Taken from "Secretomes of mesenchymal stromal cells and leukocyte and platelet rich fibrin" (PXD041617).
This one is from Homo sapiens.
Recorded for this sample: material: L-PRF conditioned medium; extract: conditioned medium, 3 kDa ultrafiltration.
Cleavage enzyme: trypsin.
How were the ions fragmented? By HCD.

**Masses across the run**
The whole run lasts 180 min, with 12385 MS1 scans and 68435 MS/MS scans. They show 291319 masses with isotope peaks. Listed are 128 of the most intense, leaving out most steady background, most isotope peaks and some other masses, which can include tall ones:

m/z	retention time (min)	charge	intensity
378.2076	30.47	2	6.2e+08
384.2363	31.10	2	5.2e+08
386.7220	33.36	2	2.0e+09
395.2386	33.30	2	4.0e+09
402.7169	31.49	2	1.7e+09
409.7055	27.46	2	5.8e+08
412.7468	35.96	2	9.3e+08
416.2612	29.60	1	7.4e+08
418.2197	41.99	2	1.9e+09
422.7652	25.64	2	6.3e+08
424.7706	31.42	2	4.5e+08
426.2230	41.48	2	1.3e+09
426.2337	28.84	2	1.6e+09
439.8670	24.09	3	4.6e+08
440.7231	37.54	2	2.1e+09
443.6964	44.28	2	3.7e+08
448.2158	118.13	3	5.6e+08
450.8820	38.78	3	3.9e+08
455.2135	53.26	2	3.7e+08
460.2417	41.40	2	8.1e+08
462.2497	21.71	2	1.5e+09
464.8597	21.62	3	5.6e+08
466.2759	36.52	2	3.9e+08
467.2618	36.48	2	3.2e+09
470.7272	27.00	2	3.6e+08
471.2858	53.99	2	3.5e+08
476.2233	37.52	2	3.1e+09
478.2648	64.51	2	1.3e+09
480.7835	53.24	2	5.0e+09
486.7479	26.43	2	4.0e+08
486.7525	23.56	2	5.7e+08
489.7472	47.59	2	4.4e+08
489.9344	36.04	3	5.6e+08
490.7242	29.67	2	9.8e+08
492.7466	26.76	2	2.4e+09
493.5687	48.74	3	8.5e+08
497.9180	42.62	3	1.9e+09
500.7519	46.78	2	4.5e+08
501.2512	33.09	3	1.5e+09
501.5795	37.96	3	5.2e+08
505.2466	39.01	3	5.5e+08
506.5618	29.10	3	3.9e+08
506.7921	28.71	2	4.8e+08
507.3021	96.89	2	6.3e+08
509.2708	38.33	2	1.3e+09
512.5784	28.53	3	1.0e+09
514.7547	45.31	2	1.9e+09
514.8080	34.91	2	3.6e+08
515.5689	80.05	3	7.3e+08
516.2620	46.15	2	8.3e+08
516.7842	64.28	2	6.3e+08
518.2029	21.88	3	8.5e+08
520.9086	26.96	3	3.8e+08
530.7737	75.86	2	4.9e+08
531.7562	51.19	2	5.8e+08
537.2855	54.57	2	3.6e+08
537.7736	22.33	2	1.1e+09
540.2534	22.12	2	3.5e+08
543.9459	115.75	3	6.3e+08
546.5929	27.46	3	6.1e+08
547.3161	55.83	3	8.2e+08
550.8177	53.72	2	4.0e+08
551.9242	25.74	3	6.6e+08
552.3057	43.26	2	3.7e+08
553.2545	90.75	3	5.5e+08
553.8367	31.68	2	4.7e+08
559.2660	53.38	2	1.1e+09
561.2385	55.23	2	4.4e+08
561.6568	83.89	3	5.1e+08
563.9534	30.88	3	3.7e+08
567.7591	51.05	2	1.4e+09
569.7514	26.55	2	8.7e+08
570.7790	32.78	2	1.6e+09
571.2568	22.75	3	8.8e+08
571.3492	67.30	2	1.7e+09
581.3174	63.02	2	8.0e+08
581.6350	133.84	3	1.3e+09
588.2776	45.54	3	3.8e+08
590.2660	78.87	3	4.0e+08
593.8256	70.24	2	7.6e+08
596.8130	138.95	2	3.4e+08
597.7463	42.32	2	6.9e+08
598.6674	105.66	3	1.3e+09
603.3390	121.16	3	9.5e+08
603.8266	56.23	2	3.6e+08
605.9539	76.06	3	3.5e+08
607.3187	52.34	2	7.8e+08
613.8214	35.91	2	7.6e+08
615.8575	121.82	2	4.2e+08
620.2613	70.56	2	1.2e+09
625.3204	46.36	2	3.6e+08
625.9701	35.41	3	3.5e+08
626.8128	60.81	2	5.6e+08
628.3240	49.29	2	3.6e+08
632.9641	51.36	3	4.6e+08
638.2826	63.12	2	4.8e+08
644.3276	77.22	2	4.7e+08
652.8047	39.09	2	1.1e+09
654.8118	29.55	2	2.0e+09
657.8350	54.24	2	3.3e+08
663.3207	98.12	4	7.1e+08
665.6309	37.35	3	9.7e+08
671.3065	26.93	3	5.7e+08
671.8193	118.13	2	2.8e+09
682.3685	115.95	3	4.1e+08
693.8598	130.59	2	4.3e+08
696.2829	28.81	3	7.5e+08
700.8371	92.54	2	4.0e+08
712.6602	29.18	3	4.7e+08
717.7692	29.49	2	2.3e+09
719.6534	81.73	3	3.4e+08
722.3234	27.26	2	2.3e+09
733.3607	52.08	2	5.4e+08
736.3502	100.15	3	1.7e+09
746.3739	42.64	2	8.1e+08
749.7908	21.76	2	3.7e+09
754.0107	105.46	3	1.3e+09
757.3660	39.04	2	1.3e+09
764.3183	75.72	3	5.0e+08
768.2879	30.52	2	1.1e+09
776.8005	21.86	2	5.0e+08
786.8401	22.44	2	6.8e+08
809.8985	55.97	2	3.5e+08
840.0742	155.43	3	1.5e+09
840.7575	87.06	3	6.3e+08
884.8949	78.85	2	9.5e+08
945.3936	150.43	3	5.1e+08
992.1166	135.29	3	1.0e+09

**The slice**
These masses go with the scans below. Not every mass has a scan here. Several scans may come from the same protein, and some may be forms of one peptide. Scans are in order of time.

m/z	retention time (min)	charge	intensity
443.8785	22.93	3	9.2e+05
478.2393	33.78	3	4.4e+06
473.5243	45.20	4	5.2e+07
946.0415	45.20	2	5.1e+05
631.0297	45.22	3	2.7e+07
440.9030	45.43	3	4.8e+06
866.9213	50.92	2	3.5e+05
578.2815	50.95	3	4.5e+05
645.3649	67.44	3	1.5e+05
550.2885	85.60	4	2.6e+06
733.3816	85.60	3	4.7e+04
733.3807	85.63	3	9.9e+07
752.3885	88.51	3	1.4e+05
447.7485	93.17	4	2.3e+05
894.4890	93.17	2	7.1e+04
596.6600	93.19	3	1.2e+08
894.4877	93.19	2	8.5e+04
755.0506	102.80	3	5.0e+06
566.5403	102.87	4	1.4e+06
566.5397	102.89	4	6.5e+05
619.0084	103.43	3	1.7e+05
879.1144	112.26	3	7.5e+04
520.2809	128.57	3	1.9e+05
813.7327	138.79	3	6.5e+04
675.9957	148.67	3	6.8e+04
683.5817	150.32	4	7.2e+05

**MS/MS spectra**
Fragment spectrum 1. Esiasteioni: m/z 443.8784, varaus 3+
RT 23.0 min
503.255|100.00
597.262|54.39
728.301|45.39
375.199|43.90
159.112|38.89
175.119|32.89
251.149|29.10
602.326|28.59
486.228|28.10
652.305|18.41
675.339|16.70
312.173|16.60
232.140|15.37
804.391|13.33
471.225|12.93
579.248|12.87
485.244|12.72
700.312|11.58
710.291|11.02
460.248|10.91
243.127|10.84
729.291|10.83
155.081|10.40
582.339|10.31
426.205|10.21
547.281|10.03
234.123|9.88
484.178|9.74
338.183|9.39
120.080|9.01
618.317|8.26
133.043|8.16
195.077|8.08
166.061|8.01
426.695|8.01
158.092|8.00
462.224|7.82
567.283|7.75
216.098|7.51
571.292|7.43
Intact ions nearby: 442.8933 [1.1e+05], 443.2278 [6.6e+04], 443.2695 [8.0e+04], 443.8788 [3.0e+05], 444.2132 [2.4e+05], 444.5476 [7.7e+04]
Rank 1: LHSGSDMVQAER, 99%
Source protein: Complement C3 (C3, P01024)
Peaks accounted for: y1-NH3 (158.092), y1 (175.119), y4-H2O²⁺ (243.127), b2 (251.149), b3 (338.183), y3 (375.199), y4-H2O (485.244), y4-NH3 (486.228), y4 (503.255), b6-H2O (579.248), b6 (597.262), y5 (602.326), a7 (700.312), b7-H2O (710.291), b7 (728.301)

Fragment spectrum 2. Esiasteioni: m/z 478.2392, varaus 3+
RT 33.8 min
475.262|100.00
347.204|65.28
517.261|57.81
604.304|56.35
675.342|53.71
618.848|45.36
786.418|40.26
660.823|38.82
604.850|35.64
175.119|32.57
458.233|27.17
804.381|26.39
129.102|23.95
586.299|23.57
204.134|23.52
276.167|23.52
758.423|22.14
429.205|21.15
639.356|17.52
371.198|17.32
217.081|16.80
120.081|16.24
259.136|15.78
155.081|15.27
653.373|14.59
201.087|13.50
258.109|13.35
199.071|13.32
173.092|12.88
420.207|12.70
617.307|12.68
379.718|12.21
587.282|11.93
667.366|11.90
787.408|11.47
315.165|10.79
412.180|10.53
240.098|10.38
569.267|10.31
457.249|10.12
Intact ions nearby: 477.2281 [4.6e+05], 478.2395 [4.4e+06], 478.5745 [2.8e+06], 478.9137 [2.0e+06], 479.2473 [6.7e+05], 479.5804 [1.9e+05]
Rank 1: [+43.0058]-KQELSEAEQATR, 80%
Source protein: Complement C3 (C3, P01024), if the peptide is right
Peaks accounted for: internal AT-H2O (155.081), internal AT (173.092), y1 (175.119), internal SE-H2O (199.071), internal EA (201.087), internal SE (217.081), internal QE-H2O (240.098), internal QE (258.109), y2 (276.167), b5²⁺ (315.165), y3 (347.204), b3-NH3 (412.180), b3 (429.205), y4-H2O (457.249), y4-NH3 (458.233), y4 (475.262), y5-H2O (586.299), y5-NH3 (587.282), y5 (604.304), y6 (675.342), y7 (804.381)

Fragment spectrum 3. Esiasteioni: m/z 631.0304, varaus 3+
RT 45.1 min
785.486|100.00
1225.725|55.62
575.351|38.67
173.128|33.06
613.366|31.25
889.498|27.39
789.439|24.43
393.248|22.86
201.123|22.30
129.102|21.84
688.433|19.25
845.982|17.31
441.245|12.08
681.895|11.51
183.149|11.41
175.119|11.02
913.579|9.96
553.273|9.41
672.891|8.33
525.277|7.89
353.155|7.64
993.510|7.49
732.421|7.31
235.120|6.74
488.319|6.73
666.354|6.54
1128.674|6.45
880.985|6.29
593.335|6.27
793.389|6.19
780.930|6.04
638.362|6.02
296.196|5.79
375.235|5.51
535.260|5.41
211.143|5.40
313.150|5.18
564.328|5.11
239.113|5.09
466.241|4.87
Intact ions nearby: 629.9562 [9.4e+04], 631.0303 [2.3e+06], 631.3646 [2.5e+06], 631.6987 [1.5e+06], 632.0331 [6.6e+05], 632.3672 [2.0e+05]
Rank 1: LSINTHPSQKPLSITVR, 99%
Source protein: Complement C3 (C3, P01024)
Peaks accounted for: a2 (173.128), y1 (175.119), internal PL-CO (183.149), b2 (201.123), internal PL (211.143), internal HP (235.120), internal TH (239.113), b3-H2O (296.196), internal PSQ (313.150), internal NTH (353.155), y3 (375.235), y7²⁺ (393.248), internal PSQK (441.245), internal INTH (466.241), y4 (488.319), y15³⁺ (564.328), y5 (575.351), y16³⁺ (593.335), y11²⁺ (613.366), a6 (638.362), b6 (666.354), y12-H2O²⁺ (672.891), y12²⁺ (681.895), y6 (688.433), y13²⁺ (732.421), y14-NH3²⁺ (780.930), y7 (785.486), y14²⁺ (789.439), y15²⁺ (845.982), y16-NH3²⁺ (880.985), y16²⁺ (889.498), y8 (913.579), y10 (1128.674), y11 (1225.725)

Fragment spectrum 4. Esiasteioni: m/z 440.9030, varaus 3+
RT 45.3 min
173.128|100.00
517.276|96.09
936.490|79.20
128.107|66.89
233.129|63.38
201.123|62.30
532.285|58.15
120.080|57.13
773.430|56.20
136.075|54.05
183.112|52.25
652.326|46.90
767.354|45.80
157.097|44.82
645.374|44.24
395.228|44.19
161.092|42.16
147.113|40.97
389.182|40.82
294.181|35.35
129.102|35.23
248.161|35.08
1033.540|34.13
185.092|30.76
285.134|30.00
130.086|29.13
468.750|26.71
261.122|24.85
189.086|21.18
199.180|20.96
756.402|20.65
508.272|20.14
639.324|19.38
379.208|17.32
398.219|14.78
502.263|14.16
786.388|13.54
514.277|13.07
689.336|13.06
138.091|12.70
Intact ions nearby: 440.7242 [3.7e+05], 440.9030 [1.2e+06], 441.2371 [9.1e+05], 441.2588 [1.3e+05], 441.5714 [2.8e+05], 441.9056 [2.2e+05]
Rank 1: VTSPYQIHFTK, 99%
Source protein: Complement C3 (C3, P01024)
Peaks accounted for: F immonium (120.080), y1-H2O (129.102), y1-NH3 (130.086), Y immonium (136.075), y1 (147.113), internal SP-CO (157.097), internal TS-CO (161.092), a2 (173.128), b2-H2O (183.112), internal SP (185.092), internal TS (189.086), b2 (201.123), internal PY-CO (233.129), y2 (248.161), internal PY (261.122), internal HF (285.134), internal QIH (379.208), internal PYQ (389.182), y3 (395.228), internal IHF (398.219), y7²⁺ (468.750), internal PYQI (502.263), y8-H2O²⁺ (508.272), y4-H2O (514.277), y8²⁺ (517.276), y4 (532.285), internal PYQIH (639.324), y5 (645.374), y6-NH3 (756.402), y6 (773.430), internal PYQIHF (786.388), y7 (936.490), y8 (1033.540)

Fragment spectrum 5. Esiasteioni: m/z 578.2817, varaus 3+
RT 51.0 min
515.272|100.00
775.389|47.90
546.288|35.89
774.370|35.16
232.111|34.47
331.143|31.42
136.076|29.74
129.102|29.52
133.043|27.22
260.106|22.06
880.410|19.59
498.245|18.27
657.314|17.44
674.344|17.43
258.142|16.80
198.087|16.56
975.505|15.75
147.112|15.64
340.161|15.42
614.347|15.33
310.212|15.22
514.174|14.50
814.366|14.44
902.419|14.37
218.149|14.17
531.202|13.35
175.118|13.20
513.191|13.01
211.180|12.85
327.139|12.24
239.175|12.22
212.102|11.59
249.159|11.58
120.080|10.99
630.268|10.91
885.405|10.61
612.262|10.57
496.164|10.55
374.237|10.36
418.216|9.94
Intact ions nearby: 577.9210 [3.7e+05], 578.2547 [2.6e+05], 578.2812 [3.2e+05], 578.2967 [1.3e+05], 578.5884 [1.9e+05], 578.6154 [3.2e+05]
Rank 1: QGEDTVQSLTQGDGVAK, 99%
Source protein: Complement C3 (C3, P01024)
Peaks accounted for: y1-H2O (129.102), y1 (147.112), y2 (218.149), y4 (374.237), b5-H2O (513.191), b5-NH3 (514.174), b5 (531.202), y6 (546.288), b6-H2O (612.262), b6 (630.268), y7-NH3 (657.314), y7 (674.344), y15²⁺ (774.370), y8 (775.389), y10 (975.505)

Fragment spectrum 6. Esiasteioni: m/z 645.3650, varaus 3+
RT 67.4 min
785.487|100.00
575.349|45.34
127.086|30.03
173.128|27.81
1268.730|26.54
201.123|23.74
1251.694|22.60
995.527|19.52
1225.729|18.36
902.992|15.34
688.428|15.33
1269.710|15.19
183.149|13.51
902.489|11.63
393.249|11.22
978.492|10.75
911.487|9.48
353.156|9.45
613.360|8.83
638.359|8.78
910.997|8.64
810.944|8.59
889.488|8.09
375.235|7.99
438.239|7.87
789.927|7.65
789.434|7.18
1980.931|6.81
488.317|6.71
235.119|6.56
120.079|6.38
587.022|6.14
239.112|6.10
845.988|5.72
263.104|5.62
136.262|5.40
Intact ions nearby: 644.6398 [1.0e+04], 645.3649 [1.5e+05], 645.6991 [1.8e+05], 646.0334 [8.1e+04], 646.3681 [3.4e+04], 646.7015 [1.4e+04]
Compared with scan 3, this peptide measures about 43.00 Da heavier. Recurring here: scan 3's b2, y3, y4, y5, y6, y7 and y7²⁺. Shifted by that mass, divided by the ion's charge: that scan's y11 to 1268.730, y14²⁺ to 810.944, y16²⁺ to 910.997.
Rank 1: LSINTHPSQK[+43.0058]PLSITVR, 65% / [+43.0058]-LSINTHPSQKPLSITVR, 25%
The site of the modification is ambiguous.
Source protein: Complement C3 (C3, P01024)
Peaks accounted for under the best match: a2 (173.128), b2 (201.123), internal HP (235.119), internal TH (239.112), internal NTH (353.156), y3 (375.235), y7²⁺ (393.249), y4 (488.317), y5 (575.349), y6 (688.428), y7 (785.487), y14²⁺ (810.944), y16-NH3²⁺ (902.489), y16-NH3²⁺ 13C (902.992), y16²⁺ (910.997), b9 (978.492), y11-NH3 (1251.694), y11 (1268.730)

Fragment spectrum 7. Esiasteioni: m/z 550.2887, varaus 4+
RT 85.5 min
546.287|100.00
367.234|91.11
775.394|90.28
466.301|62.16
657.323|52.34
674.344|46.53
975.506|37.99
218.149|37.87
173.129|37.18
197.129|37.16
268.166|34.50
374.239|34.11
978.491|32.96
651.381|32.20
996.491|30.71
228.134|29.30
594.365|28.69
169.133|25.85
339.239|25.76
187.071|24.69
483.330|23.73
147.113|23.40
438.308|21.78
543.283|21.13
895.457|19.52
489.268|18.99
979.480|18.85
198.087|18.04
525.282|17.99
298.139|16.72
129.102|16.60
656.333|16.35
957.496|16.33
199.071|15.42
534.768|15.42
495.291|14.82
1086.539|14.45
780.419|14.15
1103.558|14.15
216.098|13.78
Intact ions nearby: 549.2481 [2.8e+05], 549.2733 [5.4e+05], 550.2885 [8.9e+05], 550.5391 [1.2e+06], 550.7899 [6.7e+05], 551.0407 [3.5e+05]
Against scan 5, this peptide measures about 465.30 Da heavier. The peaks in common include that scan's y1, y2, y4, y6, y7, y8 and y10. Moved by the same mass: scan 5's b5 to 996.491 (b10 here).
Rank 1: VPVAVQGEDTVQSLTQGDGVAK, 98%
Source protein: Complement C3 (C3, P01024)
Peaks accounted for: y1-H2O (129.102), y1 (147.113), a2 (169.133), internal GE (187.071), b2 (197.129), internal QS-H2O (198.087), internal QS (216.098), y2 (218.149), internal VQ (228.134), internal PVA (268.166), a4 (339.239), b4 (367.234), y4 (374.239), a5 (438.308), b5 (466.301), y5 (489.268), internal PVAVQ (495.291), y11-H2O²⁺ (543.283), y6 (546.287), b6 (594.365), b7 (651.381), y7-H2O (656.333), y7-NH3 (657.323), y7 (674.344), y8 (775.394), b8 (780.419), b9 (895.457), y10-H2O (957.496), y10 (975.506), b10-H2O (978.491), b10-NH3 (979.480), b10 (996.491), y11-NH3 (1086.539), y11 (1103.558)

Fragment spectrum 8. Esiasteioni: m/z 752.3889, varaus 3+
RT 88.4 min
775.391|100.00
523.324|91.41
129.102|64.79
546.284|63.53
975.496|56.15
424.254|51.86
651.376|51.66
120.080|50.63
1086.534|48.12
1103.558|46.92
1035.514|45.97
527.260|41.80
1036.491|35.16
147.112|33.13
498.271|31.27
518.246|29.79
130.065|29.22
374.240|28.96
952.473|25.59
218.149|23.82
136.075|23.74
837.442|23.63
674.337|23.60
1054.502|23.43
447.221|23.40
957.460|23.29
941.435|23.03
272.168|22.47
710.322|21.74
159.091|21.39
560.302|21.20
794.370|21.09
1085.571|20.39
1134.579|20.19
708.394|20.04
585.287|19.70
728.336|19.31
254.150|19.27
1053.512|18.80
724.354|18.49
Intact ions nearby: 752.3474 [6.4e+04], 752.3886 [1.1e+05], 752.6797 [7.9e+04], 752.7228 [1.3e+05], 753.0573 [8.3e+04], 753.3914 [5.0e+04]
Relative to scan 7, this peptide measures about 57.02 Da heavier. The peaks in common include that scan's y1, y2, y4, y6, y7, y8, y10 and y11. Moved by the same mass: scan 7's b2 to 254.150, b4 to 424.254, b5 to 523.324, b6 to 651.376, b7 to 708.394.
Rank 1: [+57.0215]-VPVAVQGEDTVQSLTQGDGVAK, 65%
Source protein: Complement C3 (C3, P01024), if the peptide is right
Peaks accounted for: a1 (129.102), y1 (147.112), y2 (218.149), b2 (254.150), y4 (374.240), b4 (424.254), b5 (523.324), y6 (546.284), b6 (651.376), y7 (674.337), b7 (708.394), y8 (775.391), y16-NH3²⁺ (794.370), b8 (837.442), b9 (952.473), y10 (975.496), b10-H2O (1035.514), b10-NH3 (1036.491), b10 (1053.512), y11-H2O (1085.571), y11-NH3 (1086.534), y11 (1103.558), b11-H2O (1134.579)

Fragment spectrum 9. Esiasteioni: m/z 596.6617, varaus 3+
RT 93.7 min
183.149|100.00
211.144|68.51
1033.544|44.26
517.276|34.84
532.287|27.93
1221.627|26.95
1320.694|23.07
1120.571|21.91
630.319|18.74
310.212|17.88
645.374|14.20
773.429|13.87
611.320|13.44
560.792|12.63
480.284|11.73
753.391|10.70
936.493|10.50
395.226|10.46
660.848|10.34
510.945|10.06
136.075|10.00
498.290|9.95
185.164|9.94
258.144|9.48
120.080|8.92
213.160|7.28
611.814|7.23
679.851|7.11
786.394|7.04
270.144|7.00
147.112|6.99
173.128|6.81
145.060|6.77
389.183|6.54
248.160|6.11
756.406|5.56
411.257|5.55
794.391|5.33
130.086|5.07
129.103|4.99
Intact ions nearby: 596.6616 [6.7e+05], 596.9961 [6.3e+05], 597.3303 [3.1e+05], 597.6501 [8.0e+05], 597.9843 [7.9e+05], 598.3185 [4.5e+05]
Compared with scan 4, the neutral mass is about 467.28 Da heavier. Recurring here: that scan's y2, y3, y4, y5, y6, y7, y8 and y8²⁺.
Rank 1: SGIPIVTSPYQIHFTK, 99%
Source protein: Complement C3 (C3, P01024)
Peaks accounted for: F immonium (120.080), y1-H2O (129.103), y1-NH3 (130.086), Y immonium (136.075), b2 (145.060), y1 (147.112), internal IP-CO (183.149), internal IV-CO (185.164), internal IP (211.144), internal IV (213.160), y2 (248.160), b3 (258.144), internal PIV (310.212), internal PYQ (389.183), y3 (395.226), internal PIVT (411.257), internal PIVTS (498.290), y13³⁺ (510.945), y8²⁺ (517.276), y4 (532.287), y9²⁺ (560.792), y10²⁺ (611.320), y5 (645.374), y11²⁺ (660.848), y6-NH3 (756.406), y6 (773.429), internal PYQIHF (786.394), y7 (936.493), y8 (1033.544), y9 (1120.571), y10 (1221.627), y11 (1320.694)

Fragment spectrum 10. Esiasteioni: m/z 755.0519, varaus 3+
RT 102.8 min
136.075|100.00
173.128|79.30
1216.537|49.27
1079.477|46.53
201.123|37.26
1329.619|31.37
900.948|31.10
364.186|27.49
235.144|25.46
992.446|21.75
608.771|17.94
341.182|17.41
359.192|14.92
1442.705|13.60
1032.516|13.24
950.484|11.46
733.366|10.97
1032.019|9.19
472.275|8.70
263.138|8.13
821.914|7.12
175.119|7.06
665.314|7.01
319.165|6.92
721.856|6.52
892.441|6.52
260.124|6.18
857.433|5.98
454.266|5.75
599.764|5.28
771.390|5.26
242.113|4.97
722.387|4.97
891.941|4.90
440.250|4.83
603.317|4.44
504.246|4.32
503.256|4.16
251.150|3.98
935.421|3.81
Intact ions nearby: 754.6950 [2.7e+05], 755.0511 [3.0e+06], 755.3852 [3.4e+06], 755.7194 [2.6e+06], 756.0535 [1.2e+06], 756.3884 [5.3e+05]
Rank 1: SLYVSATVILHSGSDMVQAER, 99%
Source protein: Complement C3 (C3, P01024)
Peaks accounted for: Y immonium (136.075), a2 (173.128), y1 (175.119), b2 (201.123), internal YV-CO (235.144), internal SAT-H2O (242.113), internal LH (251.150), internal SAT (260.124), internal YV (263.138), internal VSAT (359.192), b3 (364.186), y4 (503.256), y11-H2O²⁺ (599.764), b6-H2O (603.317), y11²⁺ (608.771), y12²⁺ (665.314), y13²⁺ (721.856), y6 (733.366), y14²⁺ (771.390), y15²⁺ (821.914), y16²⁺ (857.433), y17-H2O²⁺ (891.941), y17-NH3²⁺ (892.441), y17²⁺ (900.948), y8 (935.421), y18²⁺ (950.484), y9 (992.446), y19²⁺ (1032.019), y19²⁺ 13C (1032.516), y10 (1079.477), y11 (1216.537), y12 (1329.619), y13 (1442.705)

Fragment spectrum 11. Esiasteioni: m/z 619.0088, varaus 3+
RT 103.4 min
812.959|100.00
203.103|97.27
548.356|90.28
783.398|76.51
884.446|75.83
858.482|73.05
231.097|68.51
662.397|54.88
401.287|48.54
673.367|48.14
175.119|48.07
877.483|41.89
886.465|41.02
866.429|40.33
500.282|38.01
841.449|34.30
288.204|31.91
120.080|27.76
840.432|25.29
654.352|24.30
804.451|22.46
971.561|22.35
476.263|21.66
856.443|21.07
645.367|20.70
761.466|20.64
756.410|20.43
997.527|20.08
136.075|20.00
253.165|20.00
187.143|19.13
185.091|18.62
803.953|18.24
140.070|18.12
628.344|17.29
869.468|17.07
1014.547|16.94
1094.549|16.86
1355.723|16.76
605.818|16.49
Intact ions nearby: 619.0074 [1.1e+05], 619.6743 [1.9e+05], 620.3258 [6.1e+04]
Rank 1: TELRPGETLN[-17.0265]VNFLLR, 75%
Source protein: Complement C3 (C3, P01024), if the peptide is right
Peaks accounted for: F immonium (120.080), y1 (175.119), a2 (203.103), b2 (231.097), y2 (288.204), y3 (401.287), b4 (500.282), y4 (548.356), y5-NH3 (645.367), b6 (654.352), y5 (662.397), y6 (761.466), b7 (783.398), y14-H2O²⁺ (803.953), y14-NH3²⁺ (804.451), y14²⁺ (812.959), y7-NH3 (841.449), y7 (858.482), b8-H2O (866.429), y15²⁺ (877.483), b8 (884.446), y8 (971.561), b9 (997.527), b10 (1094.549), y12 (1355.723)

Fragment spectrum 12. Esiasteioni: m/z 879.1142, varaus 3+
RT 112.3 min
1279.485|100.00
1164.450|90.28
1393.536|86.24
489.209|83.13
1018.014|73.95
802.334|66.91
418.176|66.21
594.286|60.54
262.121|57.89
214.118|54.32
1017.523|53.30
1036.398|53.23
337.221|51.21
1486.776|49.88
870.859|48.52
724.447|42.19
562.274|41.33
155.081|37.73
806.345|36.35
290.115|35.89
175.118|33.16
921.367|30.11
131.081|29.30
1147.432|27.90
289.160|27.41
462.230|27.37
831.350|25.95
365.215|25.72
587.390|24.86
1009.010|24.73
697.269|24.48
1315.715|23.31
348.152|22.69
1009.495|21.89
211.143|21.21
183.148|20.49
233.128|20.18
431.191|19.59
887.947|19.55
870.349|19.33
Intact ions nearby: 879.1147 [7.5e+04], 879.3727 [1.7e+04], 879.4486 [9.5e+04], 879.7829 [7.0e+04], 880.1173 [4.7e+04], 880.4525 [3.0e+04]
Rank 1: [+57.0215]-TMQALPYSTVGNSNNYLHLSVLR, 35%
Source protein: Complement C3 (C3, P01024), if the peptide is right
Peaks accounted for: a1 (131.081), y1 (175.118), a2 (262.121), b2 (290.115), b3 (418.176), b4 (489.209), y5 (587.390), y6 (724.447), y18-NH3²⁺ (1009.010), y18²⁺ (1017.523), y11 (1315.715), y13 (1486.776)

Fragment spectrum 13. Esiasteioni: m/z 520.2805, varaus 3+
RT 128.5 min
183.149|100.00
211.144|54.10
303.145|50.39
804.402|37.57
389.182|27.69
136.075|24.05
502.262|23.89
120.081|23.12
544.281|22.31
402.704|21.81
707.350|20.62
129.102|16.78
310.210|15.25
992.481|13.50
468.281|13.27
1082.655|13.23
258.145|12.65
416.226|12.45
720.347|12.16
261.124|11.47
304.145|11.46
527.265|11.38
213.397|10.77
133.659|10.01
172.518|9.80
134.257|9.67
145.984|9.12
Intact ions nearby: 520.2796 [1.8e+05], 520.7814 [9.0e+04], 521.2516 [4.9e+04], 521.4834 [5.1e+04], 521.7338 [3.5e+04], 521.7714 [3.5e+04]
Against scan 9, the neutral mass is about 229.14 Da lighter. Shared peaks include scan 9's b3. Moved by the same mass, divided by the ion's charge: scan 9's y4 to 303.145 (y2 here), y5 to 416.226 (y3 here), y7 to 707.350 (y5 here), y8 to 804.402 (y6 here), y8²⁺ to 402.704 (y6²⁺ here).
Rank 1: SGIPIVTSPYQIHF, 99%
Source protein: Complement C3 (C3, P01024)
Peaks accounted for: F immonium (120.081), Y immonium (136.075), internal IP-CO (183.149), internal IP (211.144), b3 (258.145), internal PY (261.124), y2 (303.145), internal PIV (310.210), internal PYQ (389.182), y6²⁺ (402.704), y3 (416.226), b5 (468.281), internal PYQI (502.262), y4-NH3 (527.265), y5 (707.350), y6 (804.402), y8 (992.481)

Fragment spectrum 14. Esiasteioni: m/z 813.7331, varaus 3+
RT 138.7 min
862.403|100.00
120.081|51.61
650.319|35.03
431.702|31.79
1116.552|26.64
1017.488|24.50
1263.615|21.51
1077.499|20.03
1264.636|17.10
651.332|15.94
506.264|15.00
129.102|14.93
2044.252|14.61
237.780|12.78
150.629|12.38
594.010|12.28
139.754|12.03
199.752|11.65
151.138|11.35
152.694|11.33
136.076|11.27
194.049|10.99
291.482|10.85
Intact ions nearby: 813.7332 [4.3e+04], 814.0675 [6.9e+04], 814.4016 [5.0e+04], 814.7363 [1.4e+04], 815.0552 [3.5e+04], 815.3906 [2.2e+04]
Rank 1: KPGMPFDLMVFVTNPDGSPAYR, 90%
Source protein: Complement C3 (C3, P01024)
Peaks accounted for: F immonium (120.081), Y immonium (136.076), y8²⁺ (431.702), y4 (506.264), y6 (650.319), y8 (862.403), b9 (1017.488), y10 (1077.499), b10 (1116.552), b11 (1263.615)

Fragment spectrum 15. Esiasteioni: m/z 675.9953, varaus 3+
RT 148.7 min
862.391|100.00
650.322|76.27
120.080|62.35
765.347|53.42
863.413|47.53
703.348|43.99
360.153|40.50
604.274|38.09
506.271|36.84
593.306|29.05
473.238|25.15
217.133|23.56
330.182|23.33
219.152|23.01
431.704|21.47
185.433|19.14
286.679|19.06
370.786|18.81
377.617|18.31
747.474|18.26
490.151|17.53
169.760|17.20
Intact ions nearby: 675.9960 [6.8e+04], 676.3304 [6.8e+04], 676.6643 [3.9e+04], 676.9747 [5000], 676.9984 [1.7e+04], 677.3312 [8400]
Against scan 14, the neutral mass is about 413.21 Da lighter. Shared peaks include that scan's y4, y6, y8 and y8²⁺. Moved by the same mass: that scan's b9 to 604.274 (b5 here), b10 to 703.348 (b6 here).
Rank 1: PFDLMVFVTNPDGSPAYR, 99%
Source protein: Complement C3 (C3, P01024)
Peaks accounted for: F immonium (120.080), a2 (217.133), b3 (360.153), y8²⁺ (431.704), b4 (473.238), y4 (506.271), y5 (593.306), b5 (604.274), y6 (650.322), b6 (703.348), y7 (765.347), y8 (862.391)

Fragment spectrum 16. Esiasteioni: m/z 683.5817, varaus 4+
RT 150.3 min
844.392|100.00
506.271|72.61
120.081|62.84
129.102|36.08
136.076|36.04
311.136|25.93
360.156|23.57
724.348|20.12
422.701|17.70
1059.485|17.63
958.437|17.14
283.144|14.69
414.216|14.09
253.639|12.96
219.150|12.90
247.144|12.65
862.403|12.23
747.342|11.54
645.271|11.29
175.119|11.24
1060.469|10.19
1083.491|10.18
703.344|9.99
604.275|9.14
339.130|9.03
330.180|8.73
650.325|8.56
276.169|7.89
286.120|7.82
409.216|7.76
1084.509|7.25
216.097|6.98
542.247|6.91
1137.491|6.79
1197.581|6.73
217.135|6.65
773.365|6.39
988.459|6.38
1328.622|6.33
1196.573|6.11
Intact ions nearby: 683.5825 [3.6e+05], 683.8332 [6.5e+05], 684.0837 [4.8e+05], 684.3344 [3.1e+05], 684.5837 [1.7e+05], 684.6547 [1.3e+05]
Rank 1: YFKPGMPFDLMVFVTNPD[-18.0106]GSPAYR, 85%
Source protein: Complement C3 (C3, P01024)
Peaks accounted for: F immonium (120.081), Y immonium (136.076), y1 (175.119), internal TN (216.097), internal VF-CO (219.150), internal VF (247.144), y4²⁺ (253.639), internal FK (276.169), a2 (283.144), internal PGM (286.120), b2 (311.136), internal PD[-18.0106]GS (339.130), internal PFD (360.156), y3 (409.216), internal KPGM (414.216), y8²⁺ (422.701), y4 (506.271), b9²⁺ (542.247), internal PFDLM (604.275), internal PGMPFD (645.271), y6 (650.325), internal PFDLMV (703.344), b6 (724.348), y7 (747.342), y8 (844.392), y9 (958.437), y10 (1059.485), b9 (1083.491), b10 (1196.573), b22²⁺ (1197.581)

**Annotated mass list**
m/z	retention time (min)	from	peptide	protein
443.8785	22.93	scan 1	LHSGSDMVQAER	C3
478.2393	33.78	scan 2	[+43.0058]-KQELSEAEQATR (uncertain)	C3, if the peptide is right
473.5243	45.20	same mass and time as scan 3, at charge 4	LSINTHPSQKPLSITVR	C3
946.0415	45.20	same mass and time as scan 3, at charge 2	LSINTHPSQKPLSITVR	C3
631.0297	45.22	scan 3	LSINTHPSQKPLSITVR	C3
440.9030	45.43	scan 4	VTSPYQIHFTK	C3
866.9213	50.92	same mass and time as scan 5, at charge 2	QGEDTVQSLTQGDGVAK	C3
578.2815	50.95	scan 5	QGEDTVQSLTQGDGVAK	C3
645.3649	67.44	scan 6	LSINTHPSQK[+43.0058]PLSITVR (site uncertain)	C3
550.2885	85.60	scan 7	VPVAVQGEDTVQSLTQGDGVAK	C3
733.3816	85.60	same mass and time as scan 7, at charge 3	VPVAVQGEDTVQSLTQGDGVAK	C3
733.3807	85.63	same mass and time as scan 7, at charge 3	VPVAVQGEDTVQSLTQGDGVAK	C3
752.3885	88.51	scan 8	[+57.0215]-VPVAVQGEDTVQSLTQGDGVAK (uncertain)	C3, if the peptide is right
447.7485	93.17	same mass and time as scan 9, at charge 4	SGIPIVTSPYQIHFTK	C3
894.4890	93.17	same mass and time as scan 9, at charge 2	SGIPIVTSPYQIHFTK	C3
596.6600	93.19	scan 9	SGIPIVTSPYQIHFTK	C3
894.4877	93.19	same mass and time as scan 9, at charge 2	SGIPIVTSPYQIHFTK	C3
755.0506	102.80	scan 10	SLYVSATVILHSGSDMVQAER	C3
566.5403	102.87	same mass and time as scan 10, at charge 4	SLYVSATVILHSGSDMVQAER	C3
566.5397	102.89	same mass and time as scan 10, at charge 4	SLYVSATVILHSGSDMVQAER	C3
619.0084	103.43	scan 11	TELRPGETLN[-17.0265]VNFLLR (uncertain)	C3, if the peptide is right
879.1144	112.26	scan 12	[+57.0215]-TMQALPYSTVGNSNNYLHLSVLR (only a guess)	C3, if the peptide is right
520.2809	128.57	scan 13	SGIPIVTSPYQIHF	C3
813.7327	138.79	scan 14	KPGMPFDLMVFVTNPDGSPAYR	C3
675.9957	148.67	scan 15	PFDLMVFVTNPDGSPAYR	C3
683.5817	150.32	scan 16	YFKPGMPFDLMVFVTNPD[-18.0106]GSPAYR	C3

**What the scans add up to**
- Scans 1, 3, 4, 5, 6, 7, 9, 10, 13, 14, 15 and 16: 11 peptides of Complement C3 (C3, P01024). These scans cover residues 323-359 and 363-425 of its 1663 residues. Scans 2, 8, 11 and 12 may belong here too.